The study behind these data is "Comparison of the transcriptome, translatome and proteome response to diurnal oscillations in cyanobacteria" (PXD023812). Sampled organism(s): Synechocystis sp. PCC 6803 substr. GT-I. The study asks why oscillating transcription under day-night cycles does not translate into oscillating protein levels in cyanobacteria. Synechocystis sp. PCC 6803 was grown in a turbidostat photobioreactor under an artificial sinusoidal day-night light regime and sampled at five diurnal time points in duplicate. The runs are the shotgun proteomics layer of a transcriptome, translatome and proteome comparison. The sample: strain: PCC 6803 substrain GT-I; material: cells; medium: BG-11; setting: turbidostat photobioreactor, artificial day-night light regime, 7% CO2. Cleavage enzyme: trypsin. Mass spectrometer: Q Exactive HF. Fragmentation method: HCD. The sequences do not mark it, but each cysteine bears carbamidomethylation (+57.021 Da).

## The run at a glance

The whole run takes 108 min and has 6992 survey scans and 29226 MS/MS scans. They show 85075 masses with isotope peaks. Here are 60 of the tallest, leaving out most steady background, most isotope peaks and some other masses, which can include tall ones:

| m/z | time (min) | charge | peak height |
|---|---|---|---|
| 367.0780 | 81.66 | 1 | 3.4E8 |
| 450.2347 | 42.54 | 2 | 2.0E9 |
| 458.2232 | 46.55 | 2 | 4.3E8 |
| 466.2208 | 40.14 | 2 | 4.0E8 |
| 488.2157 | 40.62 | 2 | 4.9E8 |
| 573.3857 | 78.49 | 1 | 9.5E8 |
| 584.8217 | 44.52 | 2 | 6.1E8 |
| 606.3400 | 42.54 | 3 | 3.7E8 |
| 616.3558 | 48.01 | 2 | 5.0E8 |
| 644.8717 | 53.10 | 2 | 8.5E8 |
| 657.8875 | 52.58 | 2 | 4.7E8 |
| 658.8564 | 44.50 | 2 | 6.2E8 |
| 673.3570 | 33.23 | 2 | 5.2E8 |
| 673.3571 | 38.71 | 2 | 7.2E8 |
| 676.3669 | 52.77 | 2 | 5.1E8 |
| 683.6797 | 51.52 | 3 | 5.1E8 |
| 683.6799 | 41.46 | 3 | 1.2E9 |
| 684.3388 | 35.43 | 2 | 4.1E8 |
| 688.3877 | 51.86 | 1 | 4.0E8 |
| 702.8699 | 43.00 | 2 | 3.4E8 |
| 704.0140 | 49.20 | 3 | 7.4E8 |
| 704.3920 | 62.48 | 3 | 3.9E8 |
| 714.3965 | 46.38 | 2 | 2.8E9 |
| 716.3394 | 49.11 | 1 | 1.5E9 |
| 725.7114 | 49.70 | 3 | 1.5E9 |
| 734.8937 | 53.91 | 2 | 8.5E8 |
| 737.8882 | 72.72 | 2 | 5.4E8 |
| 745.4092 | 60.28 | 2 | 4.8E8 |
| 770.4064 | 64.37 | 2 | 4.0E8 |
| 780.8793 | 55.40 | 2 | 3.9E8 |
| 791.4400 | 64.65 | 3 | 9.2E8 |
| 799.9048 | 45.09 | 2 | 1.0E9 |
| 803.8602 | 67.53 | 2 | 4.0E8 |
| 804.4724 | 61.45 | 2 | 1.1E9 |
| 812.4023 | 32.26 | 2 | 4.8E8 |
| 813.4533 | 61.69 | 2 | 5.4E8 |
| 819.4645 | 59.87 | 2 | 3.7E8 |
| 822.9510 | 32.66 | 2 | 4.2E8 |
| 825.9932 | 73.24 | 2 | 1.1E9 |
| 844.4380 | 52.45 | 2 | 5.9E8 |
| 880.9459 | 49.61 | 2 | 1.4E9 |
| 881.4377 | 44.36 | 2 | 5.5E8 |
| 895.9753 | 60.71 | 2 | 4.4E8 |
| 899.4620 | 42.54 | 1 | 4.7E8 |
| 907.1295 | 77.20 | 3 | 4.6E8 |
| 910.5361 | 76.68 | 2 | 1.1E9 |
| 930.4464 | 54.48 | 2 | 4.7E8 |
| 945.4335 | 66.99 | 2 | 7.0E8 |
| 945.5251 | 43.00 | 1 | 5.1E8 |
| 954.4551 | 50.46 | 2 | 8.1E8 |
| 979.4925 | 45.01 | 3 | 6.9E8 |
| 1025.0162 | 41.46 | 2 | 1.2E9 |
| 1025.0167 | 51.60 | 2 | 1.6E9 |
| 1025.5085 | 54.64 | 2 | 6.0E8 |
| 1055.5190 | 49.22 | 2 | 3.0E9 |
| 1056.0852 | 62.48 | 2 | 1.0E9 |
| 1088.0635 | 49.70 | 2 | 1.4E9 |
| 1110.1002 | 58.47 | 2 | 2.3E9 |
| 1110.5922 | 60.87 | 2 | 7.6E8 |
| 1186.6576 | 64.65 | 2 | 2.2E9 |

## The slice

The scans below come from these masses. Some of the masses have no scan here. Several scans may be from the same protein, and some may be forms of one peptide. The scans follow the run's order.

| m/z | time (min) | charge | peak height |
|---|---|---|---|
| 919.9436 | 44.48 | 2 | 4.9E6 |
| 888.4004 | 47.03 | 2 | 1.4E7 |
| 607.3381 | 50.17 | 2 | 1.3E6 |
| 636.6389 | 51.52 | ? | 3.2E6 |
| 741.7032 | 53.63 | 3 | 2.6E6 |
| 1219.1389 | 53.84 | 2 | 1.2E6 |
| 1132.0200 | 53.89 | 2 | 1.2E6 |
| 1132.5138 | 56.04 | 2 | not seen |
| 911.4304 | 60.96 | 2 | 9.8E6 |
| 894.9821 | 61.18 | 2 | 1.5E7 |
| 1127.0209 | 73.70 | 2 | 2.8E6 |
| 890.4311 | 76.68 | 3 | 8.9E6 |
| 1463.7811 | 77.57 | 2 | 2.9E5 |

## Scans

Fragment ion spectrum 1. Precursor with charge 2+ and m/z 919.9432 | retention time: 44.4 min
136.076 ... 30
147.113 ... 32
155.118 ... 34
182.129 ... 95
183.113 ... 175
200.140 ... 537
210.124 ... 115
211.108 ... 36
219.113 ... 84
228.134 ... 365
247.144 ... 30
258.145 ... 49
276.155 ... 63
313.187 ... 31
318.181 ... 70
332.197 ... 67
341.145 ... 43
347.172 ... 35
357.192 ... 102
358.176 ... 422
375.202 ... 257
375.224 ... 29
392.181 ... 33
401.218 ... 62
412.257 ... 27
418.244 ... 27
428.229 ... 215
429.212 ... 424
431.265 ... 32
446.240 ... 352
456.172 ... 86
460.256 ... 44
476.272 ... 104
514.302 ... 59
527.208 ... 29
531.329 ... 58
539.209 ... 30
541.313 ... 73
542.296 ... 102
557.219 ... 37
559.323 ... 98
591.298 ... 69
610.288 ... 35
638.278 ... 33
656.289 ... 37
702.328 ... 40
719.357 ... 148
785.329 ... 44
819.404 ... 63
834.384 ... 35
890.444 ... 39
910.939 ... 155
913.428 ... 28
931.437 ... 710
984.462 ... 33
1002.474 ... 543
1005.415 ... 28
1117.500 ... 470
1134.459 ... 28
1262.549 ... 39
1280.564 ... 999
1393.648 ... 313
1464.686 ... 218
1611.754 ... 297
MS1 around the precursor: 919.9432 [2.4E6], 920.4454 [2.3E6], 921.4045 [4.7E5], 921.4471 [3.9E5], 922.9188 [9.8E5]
Peptide: QVFAIYDAPDQDTVEK
Conf.: 99%
Ions assigned: 136.08 is Imm-Y; 147.11 is y_1+; 200.14 is a_2+; 210.12 is b_2-H2O+; 211.11 is b_2-NH3+; 219.11 is internal-FA; 228.13 is b_2+; 247.14 is internal-VF; 258.15 is y_2-H2O+; 276.16 is y_2+; 318.18 is internal-VFA; 332.20 is internal-FAI; 341.15 is internal-PDQ; 357.19 is b_3-H2O+; 358.18 is b_3-NH3+; 375.20 is b_3+; 375.22 is y_3+; 392.18 is internal-IYD; 418.24 is a_4+; 428.23 is b_4-H2O+; 429.21 is b_4-NH3+; 431.27 is internal-VFAI; 446.24 is b_4+; 456.17 is internal-PDQD; 476.27 is y_4+; 531.33 is a_5+; 541.31 is b_5-H2O+; 542.30 is b_5-NH3+; 557.22 is internal-PDQDT; 559.32 is b_5+; 591.30 is y_5+; 656.29 is internal-PDQDTV; 702.33 is y_6-NH3+; 719.36 is y_6+; 819.40 is b_7-H2O+; 834.38 is y_7+; 890.44 is b_8-H2O+; 910.94 is precursor-H2O++; 913.43 is y_8-H2O+; 931.44 is y_8+; 984.46 is y_9-H2O+; 1002.47 is y_9+; 1117.50 is y_10+; 1262.55 is y_11-H2O+; 1280.56 is y_11+; 1393.65 is y_12+; 1611.75 is y_14+

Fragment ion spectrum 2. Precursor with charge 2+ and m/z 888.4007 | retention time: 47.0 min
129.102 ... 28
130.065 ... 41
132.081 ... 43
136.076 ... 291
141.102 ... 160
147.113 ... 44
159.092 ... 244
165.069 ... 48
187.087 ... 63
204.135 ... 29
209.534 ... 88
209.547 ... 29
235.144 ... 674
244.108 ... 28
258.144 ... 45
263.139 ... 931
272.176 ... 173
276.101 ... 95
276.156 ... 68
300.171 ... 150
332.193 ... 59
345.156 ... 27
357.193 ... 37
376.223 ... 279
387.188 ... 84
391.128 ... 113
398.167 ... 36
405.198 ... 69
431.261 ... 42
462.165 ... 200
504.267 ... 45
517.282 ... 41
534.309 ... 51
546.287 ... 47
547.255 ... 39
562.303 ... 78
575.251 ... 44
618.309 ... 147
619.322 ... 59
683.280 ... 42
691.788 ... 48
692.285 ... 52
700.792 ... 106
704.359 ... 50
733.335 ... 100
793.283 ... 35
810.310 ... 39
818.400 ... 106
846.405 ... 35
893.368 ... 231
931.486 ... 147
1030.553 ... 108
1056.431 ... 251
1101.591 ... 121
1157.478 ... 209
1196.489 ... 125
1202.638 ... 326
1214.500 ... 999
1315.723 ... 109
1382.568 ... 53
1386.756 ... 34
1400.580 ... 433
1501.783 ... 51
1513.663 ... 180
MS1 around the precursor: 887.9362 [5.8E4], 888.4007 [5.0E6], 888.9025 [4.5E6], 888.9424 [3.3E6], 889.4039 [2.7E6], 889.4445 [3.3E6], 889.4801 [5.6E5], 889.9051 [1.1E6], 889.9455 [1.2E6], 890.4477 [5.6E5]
Peptide: YVLWGTYCDNVEEK
Conf.: 99%
Ions assigned: 129.10 is y_1-H2O+; 136.08 is Imm-Y; 147.11 is y_1+; 159.09 is Imm-W; 235.14 is a_2+; 244.11 is internal-WG; 258.14 is y_2-H2O+; 263.14 is b_2+; 272.18 is internal-LW-CO; 276.16 is y_2+; 300.17 is internal-LW; 345.16 is internal-WGT; 357.19 is internal-LWG; 376.22 is b_3+; 387.19 is y_3-H2O+; 405.20 is y_3+; 504.27 is y_4+; 534.31 is a_4+; 562.30 is b_4+; 618.31 is y_5+; 619.32 is b_5+; 691.79 is y_11-H2O++; 692.29 is y_11-NH3++; 700.79 is y_11++; 733.34 is y_6+; 893.37 is y_7+; 1056.43 is y_8+; 1157.48 is y_9+; 1196.49 is y_10-H2O+; 1214.50 is y_10+; 1382.57 is y_11-H2O+; 1400.58 is y_11+; 1513.66 is y_12+
Looks chimeric with: M[+15.9949]QDAITAVINSADVQGK/2 at m/z 888.94, with 204.14 is y_2+; 276.10 is b_2+; 332.19 is y_3+; 391.13 is b_3+; 431.26 is y_4+; 462.17 is b_4+; 546.29 is y_5+; 575.25 is b_5+; 704.36 is y_7+; 818.40 is y_8+; 846.41 is b_8+; 931.49 is y_9+; 1030.55 is y_10+; 1101.59 is y_11+; 1202.64 is y_12+; 1315.72 is y_13+; 1386.76 is y_14+; 1501.78 is y_15+

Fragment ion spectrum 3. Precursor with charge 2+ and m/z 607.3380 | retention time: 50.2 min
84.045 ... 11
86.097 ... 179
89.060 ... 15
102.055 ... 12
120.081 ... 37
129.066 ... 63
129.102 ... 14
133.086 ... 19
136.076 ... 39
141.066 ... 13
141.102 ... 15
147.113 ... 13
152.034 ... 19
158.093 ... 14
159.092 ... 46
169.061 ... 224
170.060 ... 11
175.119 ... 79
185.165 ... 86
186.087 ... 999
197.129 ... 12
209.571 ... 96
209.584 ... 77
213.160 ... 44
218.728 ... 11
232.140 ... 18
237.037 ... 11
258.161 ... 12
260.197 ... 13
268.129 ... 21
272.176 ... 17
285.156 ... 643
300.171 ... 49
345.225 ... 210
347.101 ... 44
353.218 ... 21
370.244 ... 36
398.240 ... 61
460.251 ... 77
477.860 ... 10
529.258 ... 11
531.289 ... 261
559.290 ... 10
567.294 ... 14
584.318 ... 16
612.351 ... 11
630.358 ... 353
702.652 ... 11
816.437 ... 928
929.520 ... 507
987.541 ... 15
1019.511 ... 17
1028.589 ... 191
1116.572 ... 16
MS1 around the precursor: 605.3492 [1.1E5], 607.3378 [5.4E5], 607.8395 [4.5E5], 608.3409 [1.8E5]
Peptide: GQVIWVADLGR
Conf.: 99%
Ions assigned: 84.05 is Imm-Q-NH3; 86.10 is Imm-L/I; 158.09 is a_2+; 159.09 is Imm-W; 169.06 is b_2-NH3+; 175.12 is y_1+; 185.17 is internal-VI-CO; 186.09 is b_2+; 213.16 is internal-VI; 232.14 is y_2+; 268.13 is b_3-NH3+; 272.18 is internal-IW-CO; 285.16 is b_3+; 300.17 is internal-IW; 345.23 is y_3+; 370.24 is a_4+; 398.24 is b_4+; 460.25 is y_4+; 531.29 is y_5+; 567.29 is b_5-NH3+; 584.32 is b_5+; 612.35 is y_6-H2O+; 630.36 is y_6+; 816.44 is y_7+; 929.52 is y_8+; 1028.59 is y_9+

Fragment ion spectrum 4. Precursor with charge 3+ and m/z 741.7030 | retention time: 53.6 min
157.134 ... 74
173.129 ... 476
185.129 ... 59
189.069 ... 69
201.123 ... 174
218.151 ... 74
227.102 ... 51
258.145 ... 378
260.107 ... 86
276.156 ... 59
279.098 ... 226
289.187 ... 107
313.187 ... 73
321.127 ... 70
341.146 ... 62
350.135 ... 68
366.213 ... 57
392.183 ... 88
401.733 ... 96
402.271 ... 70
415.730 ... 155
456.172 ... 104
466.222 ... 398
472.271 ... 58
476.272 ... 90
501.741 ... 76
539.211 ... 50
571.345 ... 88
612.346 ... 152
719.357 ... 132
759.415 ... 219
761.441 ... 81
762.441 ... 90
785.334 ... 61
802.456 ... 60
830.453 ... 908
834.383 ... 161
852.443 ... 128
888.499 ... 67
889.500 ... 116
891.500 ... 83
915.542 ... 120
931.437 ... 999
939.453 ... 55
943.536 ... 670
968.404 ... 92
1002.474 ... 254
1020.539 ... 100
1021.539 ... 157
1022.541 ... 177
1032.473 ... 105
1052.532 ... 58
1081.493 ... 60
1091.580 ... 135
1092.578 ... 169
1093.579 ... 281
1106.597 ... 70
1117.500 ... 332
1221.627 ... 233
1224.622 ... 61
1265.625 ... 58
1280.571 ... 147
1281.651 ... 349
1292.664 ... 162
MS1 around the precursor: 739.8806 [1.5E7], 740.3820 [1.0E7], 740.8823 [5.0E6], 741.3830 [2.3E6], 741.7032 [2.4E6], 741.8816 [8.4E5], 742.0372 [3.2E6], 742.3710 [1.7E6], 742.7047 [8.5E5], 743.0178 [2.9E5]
Relative to scan 1, the neutral mass is about 384.22 Da heavier. Shared peaks include scan 1's y_2+, y_4+, y_6+, y_7+, y_8+, y_9+, y_10+ and y_11+. Moved by the same mass: that scan's b_2+ to 612.35 (b_5+ here), b_3+ to 759.42 (b_6+ here), b_4+ to 830.45 (b_7+ here), b_5+ to 943.54 (b_8+ here).
Peptide: DLRQVFAIYDAPDQDTVEK
Conf.: 99%
Ions assigned: 157.13 is internal-AI-CO; 185.13 is internal-AI; 201.12 is a_2+; 258.15 is y_2-H2O+; 276.16 is y_2+; 279.10 is internal-YD; 341.15 is internal-PDQ; 350.14 is internal-YDA; 392.18 is internal-IYD; 415.73 is b_7++; 456.17 is internal-PDQD; 466.22 is y_8++; 472.27 is b_8++; 476.27 is y_4+; 501.74 is y_9++; 612.35 is b_5+; 719.36 is y_6+; 759.42 is b_6+; 802.46 is a_7+; 830.45 is b_7+; 834.38 is y_7+; 915.54 is a_8+; 931.44 is y_8+; 943.54 is b_8+; 1002.47 is y_9+; 1106.60 is b_9+; 1117.50 is y_10+; 1221.63 is b_10+; 1280.57 is y_11+; 1292.66 is b_11+

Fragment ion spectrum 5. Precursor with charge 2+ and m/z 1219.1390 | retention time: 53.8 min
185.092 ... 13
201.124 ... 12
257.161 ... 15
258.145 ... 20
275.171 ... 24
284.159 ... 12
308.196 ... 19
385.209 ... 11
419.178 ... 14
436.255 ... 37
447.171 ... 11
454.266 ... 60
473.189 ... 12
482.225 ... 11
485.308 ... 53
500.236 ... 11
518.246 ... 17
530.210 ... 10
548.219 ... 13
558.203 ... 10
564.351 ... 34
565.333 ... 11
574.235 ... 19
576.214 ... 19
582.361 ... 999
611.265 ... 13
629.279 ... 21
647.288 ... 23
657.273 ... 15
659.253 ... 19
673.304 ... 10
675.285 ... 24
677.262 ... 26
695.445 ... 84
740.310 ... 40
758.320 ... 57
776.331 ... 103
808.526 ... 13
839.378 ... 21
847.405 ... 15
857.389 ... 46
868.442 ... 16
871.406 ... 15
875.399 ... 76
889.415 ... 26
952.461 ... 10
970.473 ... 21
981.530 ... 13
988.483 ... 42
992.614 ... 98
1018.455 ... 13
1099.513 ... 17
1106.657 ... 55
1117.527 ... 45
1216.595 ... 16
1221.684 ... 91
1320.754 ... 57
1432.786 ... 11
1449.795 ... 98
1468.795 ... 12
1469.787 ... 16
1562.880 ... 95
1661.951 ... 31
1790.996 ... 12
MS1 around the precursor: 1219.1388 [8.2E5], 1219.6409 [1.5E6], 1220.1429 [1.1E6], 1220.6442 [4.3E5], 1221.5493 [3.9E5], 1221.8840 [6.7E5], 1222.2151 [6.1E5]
Peptide: VTTTDEEVIEVDNPSLLPPIQK
Conf.: 99%
Ions assigned: 185.09 is internal-PS; 201.12 is b_2+; 257.16 is y_2-H2O+; 258.15 is y_2-NH3+; 275.17 is y_2+; 284.16 is b_3-H2O+; 308.20 is internal-LPP; 385.21 is b_4-H2O+; 419.18 is internal-TTTD; 436.26 is internal-PPIQ; 447.17 is internal-TTDE; 473.19 is internal-DEEV; 485.31 is y_4+; 500.24 is b_5-H2O+; 518.25 is b_5+; 565.33 is y_5-NH3+; 582.36 is y_5+; 629.28 is b_6-H2O+; 647.29 is b_6+; 695.45 is y_6+; 758.32 is b_7-H2O+; 776.33 is b_7+; 808.53 is y_7+; 847.41 is a_8+; 857.39 is b_8-H2O+; 875.40 is b_8+; 970.47 is b_9-H2O+; 988.48 is b_9+; 992.61 is y_9+; 1099.51 is b_10-H2O+; 1106.66 is y_10+; 1117.53 is b_10+; 1216.60 is b_11+; 1221.68 is y_11+; 1320.75 is y_12+; 1449.80 is y_13+; 1562.88 is y_14+; 1661.95 is y_15+; 1791.00 is y_16+

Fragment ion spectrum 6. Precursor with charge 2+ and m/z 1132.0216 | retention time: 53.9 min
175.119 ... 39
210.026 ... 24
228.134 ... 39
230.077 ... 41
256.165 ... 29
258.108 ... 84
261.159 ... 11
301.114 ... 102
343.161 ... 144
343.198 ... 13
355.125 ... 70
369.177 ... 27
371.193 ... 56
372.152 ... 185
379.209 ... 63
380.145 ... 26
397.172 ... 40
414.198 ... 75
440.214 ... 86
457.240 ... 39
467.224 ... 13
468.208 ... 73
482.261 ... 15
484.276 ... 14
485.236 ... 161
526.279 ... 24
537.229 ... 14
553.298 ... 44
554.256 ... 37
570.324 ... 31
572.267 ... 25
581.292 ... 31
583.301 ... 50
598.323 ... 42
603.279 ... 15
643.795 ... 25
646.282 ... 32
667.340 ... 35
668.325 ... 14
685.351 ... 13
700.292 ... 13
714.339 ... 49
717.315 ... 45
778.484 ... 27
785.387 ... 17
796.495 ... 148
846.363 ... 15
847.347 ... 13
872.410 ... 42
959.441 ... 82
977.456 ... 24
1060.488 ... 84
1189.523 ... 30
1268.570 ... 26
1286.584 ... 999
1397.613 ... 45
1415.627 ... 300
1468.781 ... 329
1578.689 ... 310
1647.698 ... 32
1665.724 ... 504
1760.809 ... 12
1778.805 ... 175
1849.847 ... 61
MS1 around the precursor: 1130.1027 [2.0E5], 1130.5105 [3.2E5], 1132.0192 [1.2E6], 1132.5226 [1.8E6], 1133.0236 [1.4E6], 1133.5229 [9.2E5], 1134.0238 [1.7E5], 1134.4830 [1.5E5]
Peptide: LNDAALSYEPETSSAMGFGFR
Conf.: 98%
Ions assigned: 175.12 is y_1+; 228.13 is b_2+; 230.08 is internal-ND; 256.17 is internal-AAL; 258.11 is internal-DAA; 301.11 is internal-NDA; 343.16 is b_3+; 343.20 is internal-AALS; 371.19 is internal-DAAL; 372.15 is internal-NDAA; 379.21 is y_3+; 380.15 is internal-SYE; 397.17 is b_4-NH3+; 414.20 is b_4+; 457.24 is a_5+; 467.22 is b_5-H2O+; 468.21 is b_5-NH3+; 485.24 is b_5+; 526.28 is y_4+; 570.32 is a_6+; 581.29 is b_6-NH3+; 583.30 is y_5+; 598.32 is b_6+; 643.80 is y_12++; 667.34 is b_7-H2O+; 668.33 is b_7-NH3+; 685.35 is b_7+; 714.34 is y_6+; 872.41 is y_8+; 959.44 is y_9+; 977.46 is b_9+; 1060.49 is y_10+; 1189.52 is y_11+; 1268.57 is y_12-H2O+; 1286.58 is y_12+; 1397.61 is y_13-H2O+; 1415.63 is y_13+; 1578.69 is y_14+; 1647.70 is y_15-H2O+; 1665.72 is y_15+; 1760.81 is y_16-H2O+; 1778.81 is y_16+; 1849.85 is y_17+

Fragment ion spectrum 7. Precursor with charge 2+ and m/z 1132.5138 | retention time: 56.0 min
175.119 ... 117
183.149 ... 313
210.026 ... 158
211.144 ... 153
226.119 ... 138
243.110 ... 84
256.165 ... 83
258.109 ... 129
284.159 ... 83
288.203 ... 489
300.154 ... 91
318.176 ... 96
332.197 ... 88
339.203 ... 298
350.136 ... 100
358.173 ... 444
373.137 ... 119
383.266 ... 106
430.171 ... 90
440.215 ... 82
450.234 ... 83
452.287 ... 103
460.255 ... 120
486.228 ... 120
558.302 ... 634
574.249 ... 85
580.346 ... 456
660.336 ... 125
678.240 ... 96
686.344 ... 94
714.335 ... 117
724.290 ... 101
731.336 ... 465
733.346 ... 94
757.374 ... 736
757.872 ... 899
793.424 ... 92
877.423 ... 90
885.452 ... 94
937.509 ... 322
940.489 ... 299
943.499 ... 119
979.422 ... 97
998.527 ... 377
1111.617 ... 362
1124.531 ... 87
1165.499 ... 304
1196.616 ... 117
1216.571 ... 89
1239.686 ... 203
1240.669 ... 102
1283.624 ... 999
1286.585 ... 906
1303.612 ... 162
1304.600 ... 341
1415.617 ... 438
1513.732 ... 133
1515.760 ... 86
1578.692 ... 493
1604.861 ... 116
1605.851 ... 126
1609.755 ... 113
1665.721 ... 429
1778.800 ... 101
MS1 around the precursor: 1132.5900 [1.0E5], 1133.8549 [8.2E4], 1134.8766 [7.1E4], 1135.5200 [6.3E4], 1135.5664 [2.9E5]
Against scan 6, the neutral mass is about 0.98 Da heavier. Recurring here: scan 6's y_1+, y_6+, y_12+, y_13+, y_14+, y_15+ and y_16+. Moved by the same mass: scan 6's b_5+ to 486.23, b_7+ to 686.34.
Peptide: LN[+0.9840]DAALSYEPETSSAMGFGFR
Conf.: 85%
Ions assigned: 175.12 is y_1+; 486.23 is b_5+; 686.34 is b_7+; 714.34 is y_6+; 1286.59 is y_12+; 1415.62 is y_13+; 1578.69 is y_14+; 1665.72 is y_15+; 1778.80 is y_16+

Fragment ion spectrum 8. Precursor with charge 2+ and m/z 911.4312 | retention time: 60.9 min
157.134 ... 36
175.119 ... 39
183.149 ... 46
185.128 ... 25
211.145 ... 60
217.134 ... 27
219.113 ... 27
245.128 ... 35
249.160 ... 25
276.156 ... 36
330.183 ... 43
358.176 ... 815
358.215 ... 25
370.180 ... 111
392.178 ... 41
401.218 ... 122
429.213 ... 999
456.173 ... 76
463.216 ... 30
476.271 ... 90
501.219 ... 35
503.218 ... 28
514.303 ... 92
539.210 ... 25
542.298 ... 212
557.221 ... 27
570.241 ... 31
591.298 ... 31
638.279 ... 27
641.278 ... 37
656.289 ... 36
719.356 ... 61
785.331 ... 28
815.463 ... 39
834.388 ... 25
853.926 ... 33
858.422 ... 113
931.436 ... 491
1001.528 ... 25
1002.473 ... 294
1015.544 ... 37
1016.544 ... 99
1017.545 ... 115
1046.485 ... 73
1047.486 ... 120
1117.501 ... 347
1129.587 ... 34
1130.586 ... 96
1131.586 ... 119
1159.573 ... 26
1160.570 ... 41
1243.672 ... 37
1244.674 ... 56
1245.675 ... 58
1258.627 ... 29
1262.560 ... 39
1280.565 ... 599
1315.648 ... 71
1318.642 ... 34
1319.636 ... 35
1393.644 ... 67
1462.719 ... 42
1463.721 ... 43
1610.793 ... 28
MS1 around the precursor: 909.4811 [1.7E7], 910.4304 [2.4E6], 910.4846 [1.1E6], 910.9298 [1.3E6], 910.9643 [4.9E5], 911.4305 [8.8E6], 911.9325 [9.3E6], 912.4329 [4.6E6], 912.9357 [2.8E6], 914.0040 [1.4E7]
Against scan 1, this peptide measures about 17.02 Da lighter. Shared peaks include scan 1's y_5+, y_6+, y_7+, y_8+, y_9+, y_10+, y_11+ and y_12+. Moved by the same mass: scan 1's b_3+ to 358.18, b_4+ to 429.21, b_5+ to 542.30.
Peptide: [-17.0265]-QVFAIYDAPDQDTVEK
Conf.: 99%
Ions assigned: 157.13 is internal-AI-CO; 185.13 is internal-AI; 219.11 is internal-FA; 276.16 is y_2+; 330.18 is a_3+; 358.18 is b_3+; 401.22 is a_4+; 429.21 is b_4+; 456.17 is internal-PDQD; 463.22 is internal-AIYD; 476.27 is y_4+; 514.30 is a_5+; 542.30 is b_5+; 557.22 is internal-PDQDT; 591.30 is y_5+; 656.29 is internal-PDQDTV; 719.36 is y_6+; 834.39 is y_7+; 931.44 is y_8+; 1002.47 is y_9+; 1117.50 is y_10+; 1262.56 is y_11-H2O+; 1280.57 is y_11+; 1393.64 is y_12+

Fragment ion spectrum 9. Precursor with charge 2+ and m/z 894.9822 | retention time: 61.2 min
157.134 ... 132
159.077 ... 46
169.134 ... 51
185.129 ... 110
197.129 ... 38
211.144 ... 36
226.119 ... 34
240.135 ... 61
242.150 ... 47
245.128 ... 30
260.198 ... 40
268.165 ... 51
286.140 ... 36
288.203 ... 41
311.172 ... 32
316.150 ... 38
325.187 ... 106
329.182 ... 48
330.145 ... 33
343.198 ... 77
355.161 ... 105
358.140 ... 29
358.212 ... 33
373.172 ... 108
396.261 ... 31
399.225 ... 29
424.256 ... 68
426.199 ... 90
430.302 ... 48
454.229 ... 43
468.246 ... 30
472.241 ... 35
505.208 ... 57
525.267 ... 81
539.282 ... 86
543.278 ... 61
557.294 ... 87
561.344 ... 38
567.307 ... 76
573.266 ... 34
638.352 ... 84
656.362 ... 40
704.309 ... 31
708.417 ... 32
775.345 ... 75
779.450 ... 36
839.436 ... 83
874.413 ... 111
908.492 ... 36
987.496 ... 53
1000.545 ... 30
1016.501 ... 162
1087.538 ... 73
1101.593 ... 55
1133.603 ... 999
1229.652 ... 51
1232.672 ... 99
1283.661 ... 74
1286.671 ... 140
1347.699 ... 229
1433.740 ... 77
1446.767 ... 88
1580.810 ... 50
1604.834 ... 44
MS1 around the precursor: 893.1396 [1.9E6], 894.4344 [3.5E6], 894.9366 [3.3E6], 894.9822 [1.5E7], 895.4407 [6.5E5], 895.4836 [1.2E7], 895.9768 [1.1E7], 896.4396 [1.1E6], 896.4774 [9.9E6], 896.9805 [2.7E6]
Peptide: AIGTVDVPQEAFMAVLK
Conf.: 99%
Ions assigned: 157.13 is a_2+; 159.08 is internal-GT; 169.13 is internal-VP-CO; 185.13 is b_2+; 197.13 is internal-VP; 226.12 is internal-PQ; 242.15 is b_3+; 260.20 is y_2+; 316.15 is internal-TVD; 325.19 is b_4-H2O+; 343.20 is b_4+; 355.16 is internal-PQE; 373.17 is internal-GTVD; 424.26 is b_5-H2O+; 426.20 is internal-PQEA; 430.30 is y_4+; 454.23 is internal-VPQE; 539.28 is b_6-H2O+; 557.29 is b_6+; 561.34 is y_5+; 567.31 is y_10++; 573.27 is internal-PQEAF; 638.35 is b_7-H2O+; 656.36 is b_7+; 704.31 is internal-PQEAFM; 708.42 is y_6+; 779.45 is y_7+; 908.49 is y_8+; 1133.60 is y_10+; 1232.67 is y_11+; 1347.70 is y_12+; 1446.77 is y_13+; 1604.83 is y_15+
Looks chimeric with: LPFFGGATANEVLAEVR/2 at m/z 895.98, with 211.14 is b_2+; 358.21 is b_3+; 1000.55 is y_9+; 1101.59 is y_10+; 1229.65 is y_12+; 1286.67 is y_13+; 1433.74 is y_14+; 1580.81 is y_15+

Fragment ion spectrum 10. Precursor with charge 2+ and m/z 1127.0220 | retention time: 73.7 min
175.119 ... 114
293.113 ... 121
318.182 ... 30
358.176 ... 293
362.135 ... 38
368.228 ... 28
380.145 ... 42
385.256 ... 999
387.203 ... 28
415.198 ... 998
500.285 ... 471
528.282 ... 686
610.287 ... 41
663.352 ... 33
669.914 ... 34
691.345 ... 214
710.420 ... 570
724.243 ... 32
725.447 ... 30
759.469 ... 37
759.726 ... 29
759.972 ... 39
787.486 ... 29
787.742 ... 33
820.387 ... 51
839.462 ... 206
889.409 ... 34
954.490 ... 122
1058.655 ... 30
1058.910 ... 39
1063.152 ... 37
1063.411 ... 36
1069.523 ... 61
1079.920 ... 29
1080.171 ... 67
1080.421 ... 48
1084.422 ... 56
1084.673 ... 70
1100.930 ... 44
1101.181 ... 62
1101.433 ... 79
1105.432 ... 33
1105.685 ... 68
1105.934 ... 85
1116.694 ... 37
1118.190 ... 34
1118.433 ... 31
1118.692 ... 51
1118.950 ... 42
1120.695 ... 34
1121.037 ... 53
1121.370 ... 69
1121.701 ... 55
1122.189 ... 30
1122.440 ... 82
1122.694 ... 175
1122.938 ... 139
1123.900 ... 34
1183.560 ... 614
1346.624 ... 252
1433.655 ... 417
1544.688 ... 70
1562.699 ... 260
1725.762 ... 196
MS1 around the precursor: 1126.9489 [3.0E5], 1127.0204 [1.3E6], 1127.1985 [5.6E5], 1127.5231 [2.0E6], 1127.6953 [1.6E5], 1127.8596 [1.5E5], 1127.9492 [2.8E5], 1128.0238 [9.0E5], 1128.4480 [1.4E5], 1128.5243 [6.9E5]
Peptide: [-17.0265]-QVFGLYESYGGDDEPIDPLR
Conf.: 99%
Ions assigned: 175.12 is y_1+; 293.11 is internal-YE; 318.18 is internal-FGL; 358.18 is b_3+; 362.14 is internal-YES-H2O; 368.23 is y_3-NH3+; 380.15 is internal-YES; 385.26 is y_3+; 387.20 is a_4+; 415.20 is b_4+; 500.29 is y_4+; 528.28 is b_5+; 663.35 is a_6+; 691.35 is b_6+; 710.42 is y_6+; 820.39 is b_7+; 839.46 is y_7+; 889.41 is b_8-H2O+; 954.49 is y_8+; 1069.52 is y_9+; 1183.56 is y_11+; 1346.62 is y_12+; 1433.66 is y_13+; 1544.69 is y_14-H2O+; 1562.70 is y_14+; 1725.76 is y_15+

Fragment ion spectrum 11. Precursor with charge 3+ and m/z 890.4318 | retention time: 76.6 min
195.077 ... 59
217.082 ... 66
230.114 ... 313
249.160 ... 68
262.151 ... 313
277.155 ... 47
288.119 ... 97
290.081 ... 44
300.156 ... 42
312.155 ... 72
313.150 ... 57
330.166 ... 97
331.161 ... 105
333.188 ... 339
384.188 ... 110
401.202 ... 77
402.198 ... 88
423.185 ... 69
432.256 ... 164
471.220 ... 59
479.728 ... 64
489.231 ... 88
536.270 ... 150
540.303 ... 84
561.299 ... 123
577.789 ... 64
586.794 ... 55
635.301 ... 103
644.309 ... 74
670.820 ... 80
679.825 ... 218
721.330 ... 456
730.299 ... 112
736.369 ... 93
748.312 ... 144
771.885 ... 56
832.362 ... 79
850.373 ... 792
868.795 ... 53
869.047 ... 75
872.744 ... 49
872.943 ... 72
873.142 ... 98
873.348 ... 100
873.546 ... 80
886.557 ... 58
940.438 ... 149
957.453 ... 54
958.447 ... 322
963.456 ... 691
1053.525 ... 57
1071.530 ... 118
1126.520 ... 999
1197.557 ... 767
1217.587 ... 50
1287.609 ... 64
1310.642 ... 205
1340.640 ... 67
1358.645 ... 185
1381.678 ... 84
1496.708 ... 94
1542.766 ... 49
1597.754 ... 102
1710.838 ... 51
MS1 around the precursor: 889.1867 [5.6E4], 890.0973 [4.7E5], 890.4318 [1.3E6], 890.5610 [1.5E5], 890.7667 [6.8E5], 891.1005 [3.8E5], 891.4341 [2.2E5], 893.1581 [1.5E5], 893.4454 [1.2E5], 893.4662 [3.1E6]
Peptide: TQTASN[+0.9840]GSPILTDALAYLECEVASR isolated at M+1
Conf.: 90%
Ions assigned: 217.08 is internal-TD; 230.11 is b_2+; 249.16 is internal-YL-CO; 262.15 is y_2+; 277.16 is internal-YL; 288.12 is internal-TDA; 290.08 is internal-EC; 300.16 is internal-DAL; 312.16 is internal-LTD-H2O; 313.15 is b_3-H2O+; 330.17 is internal-LTD; 331.16 is b_3+; 333.19 is y_3+; 384.19 is b_4-H2O+; 401.20 is internal-LTDA; 402.20 is b_4+; 432.26 is y_4+; 471.22 is b_5-H2O+; 489.23 is b_5+; 540.30 is internal-PILTD; 561.30 is y_5+; 721.33 is y_6+; 730.30 is b_8-H2O+; 748.31 is b_8+; 832.36 is y_7-H2O+; 850.37 is y_7+; 940.44 is b_10-H2O+; 958.45 is b_10+; 963.46 is y_8+; 1053.53 is b_11-H2O+; 1071.53 is b_11+; 1126.52 is y_9+; 1197.56 is y_10+; 1287.61 is b_13+; 1310.64 is y_11+; 1340.64 is b_14-H2O+; 1358.65 is b_14+; 1381.68 is y_12+; 1496.71 is y_13+; 1542.77 is b_16+; 1597.75 is y_14+; 1710.84 is y_15+

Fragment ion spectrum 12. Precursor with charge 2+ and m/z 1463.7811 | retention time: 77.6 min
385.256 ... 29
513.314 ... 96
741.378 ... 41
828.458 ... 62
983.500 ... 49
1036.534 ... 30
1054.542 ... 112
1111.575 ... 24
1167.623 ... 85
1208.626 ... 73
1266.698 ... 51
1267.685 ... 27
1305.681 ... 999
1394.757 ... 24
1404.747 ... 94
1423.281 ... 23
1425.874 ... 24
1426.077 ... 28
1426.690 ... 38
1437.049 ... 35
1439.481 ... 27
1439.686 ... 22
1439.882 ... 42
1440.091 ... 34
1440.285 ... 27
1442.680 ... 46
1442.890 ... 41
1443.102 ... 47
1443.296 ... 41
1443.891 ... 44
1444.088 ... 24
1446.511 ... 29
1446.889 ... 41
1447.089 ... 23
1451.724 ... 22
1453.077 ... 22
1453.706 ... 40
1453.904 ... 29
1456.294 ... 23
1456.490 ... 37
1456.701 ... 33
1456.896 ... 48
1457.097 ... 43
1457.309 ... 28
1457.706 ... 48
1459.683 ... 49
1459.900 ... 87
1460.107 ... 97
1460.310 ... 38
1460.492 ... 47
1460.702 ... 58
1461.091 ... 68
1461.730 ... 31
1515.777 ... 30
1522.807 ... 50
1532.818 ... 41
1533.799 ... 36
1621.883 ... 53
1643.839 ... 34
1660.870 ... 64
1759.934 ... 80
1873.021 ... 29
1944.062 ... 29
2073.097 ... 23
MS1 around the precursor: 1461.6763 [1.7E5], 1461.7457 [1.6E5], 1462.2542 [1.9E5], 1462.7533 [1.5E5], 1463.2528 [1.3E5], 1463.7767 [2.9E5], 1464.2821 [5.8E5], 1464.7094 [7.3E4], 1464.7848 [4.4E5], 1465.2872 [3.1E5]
Peptide: AGIGVDDILEAIVQQVPPPADTVDQPLR
Conf.: 99%
Ions assigned: 385.26 is y_3+; 513.31 is y_4+; 741.38 is b_8+; 828.46 is y_7+; 983.50 is b_10+; 1036.53 is b_11-H2O+; 1054.54 is b_11+; 1111.58 is y_10+; 1167.62 is b_12+; 1208.63 is y_11+; 1266.70 is b_13+; 1305.68 is y_12+; 1394.76 is b_14+; 1404.75 is y_13+; 1515.78 is y_14-NH3+; 1522.81 is b_15+; 1532.82 is y_14+; 1621.88 is b_16+; 1643.84 is y_15-NH3+; 1660.87 is y_15+; 1759.93 is y_16+; 1873.02 is y_17+; 1944.06 is y_18+; 2073.10 is y_19+

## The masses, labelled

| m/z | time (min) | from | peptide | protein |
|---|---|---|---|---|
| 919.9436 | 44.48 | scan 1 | QVFAIYDAPDQDTVEK | Ssl2595 protein (P73587) |
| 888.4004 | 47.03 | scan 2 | YVLWGTYCDNVEEK | Ssl2595 protein (P73587) |
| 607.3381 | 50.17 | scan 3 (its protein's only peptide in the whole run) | GQVIWVADLGR | Slr1043 protein (P73007) (rests on one peptide) |
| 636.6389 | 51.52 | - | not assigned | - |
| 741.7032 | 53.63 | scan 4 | DLRQVFAIYDAPDQDTVEK | Ssl2595 protein (P73587) |
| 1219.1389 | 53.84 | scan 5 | VTTTDEEVIEVDNPSLLPPIQK | lepA |
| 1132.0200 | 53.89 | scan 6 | LNDAALSYEPETSSAMGFGFR | lepA |
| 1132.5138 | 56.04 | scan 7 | LN[+0.9840]DAALSYEPETSSAMGFGFR | lepA |
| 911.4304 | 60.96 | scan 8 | [-17.0265]-QVFAIYDAPDQDTVEK | Ssl2595 protein (P73587) |
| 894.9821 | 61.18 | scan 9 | AIGTVDVPQEAFMAVLK | lepA |
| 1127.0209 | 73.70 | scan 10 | [-17.0265]-QVFGLYESYGGDDEPIDPLR | dfa1 |
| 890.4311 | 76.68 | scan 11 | TQTASN[+0.9840]GSPILTDALAYLECEVASR isolated at M+1 | dfa1 |
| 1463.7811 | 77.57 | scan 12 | AGIGVDDILEAIVQQVPPPADTVDQPLR | lepA |

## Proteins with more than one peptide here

- Scans 1, 2, 4 and 8: 3 peptides of Ssl2595 protein (ssl2595, P73587). These scans cover residues 4-17 and 46-64 of its 89 residues.
- Scans 5, 6, 7, 9 and 12: 4 peptides of Elongation factor 4 (lepA, P74751). These scans cover residues 170-197, 324-344, 379-400 and 583-599 of its 603 residues.
- Scans 10 and 11: 2 peptides of Diflavin flavoprotein A 1 (dfa1, Q55393). These scans cover residues 345-364 and 513-537 of its 573 residues.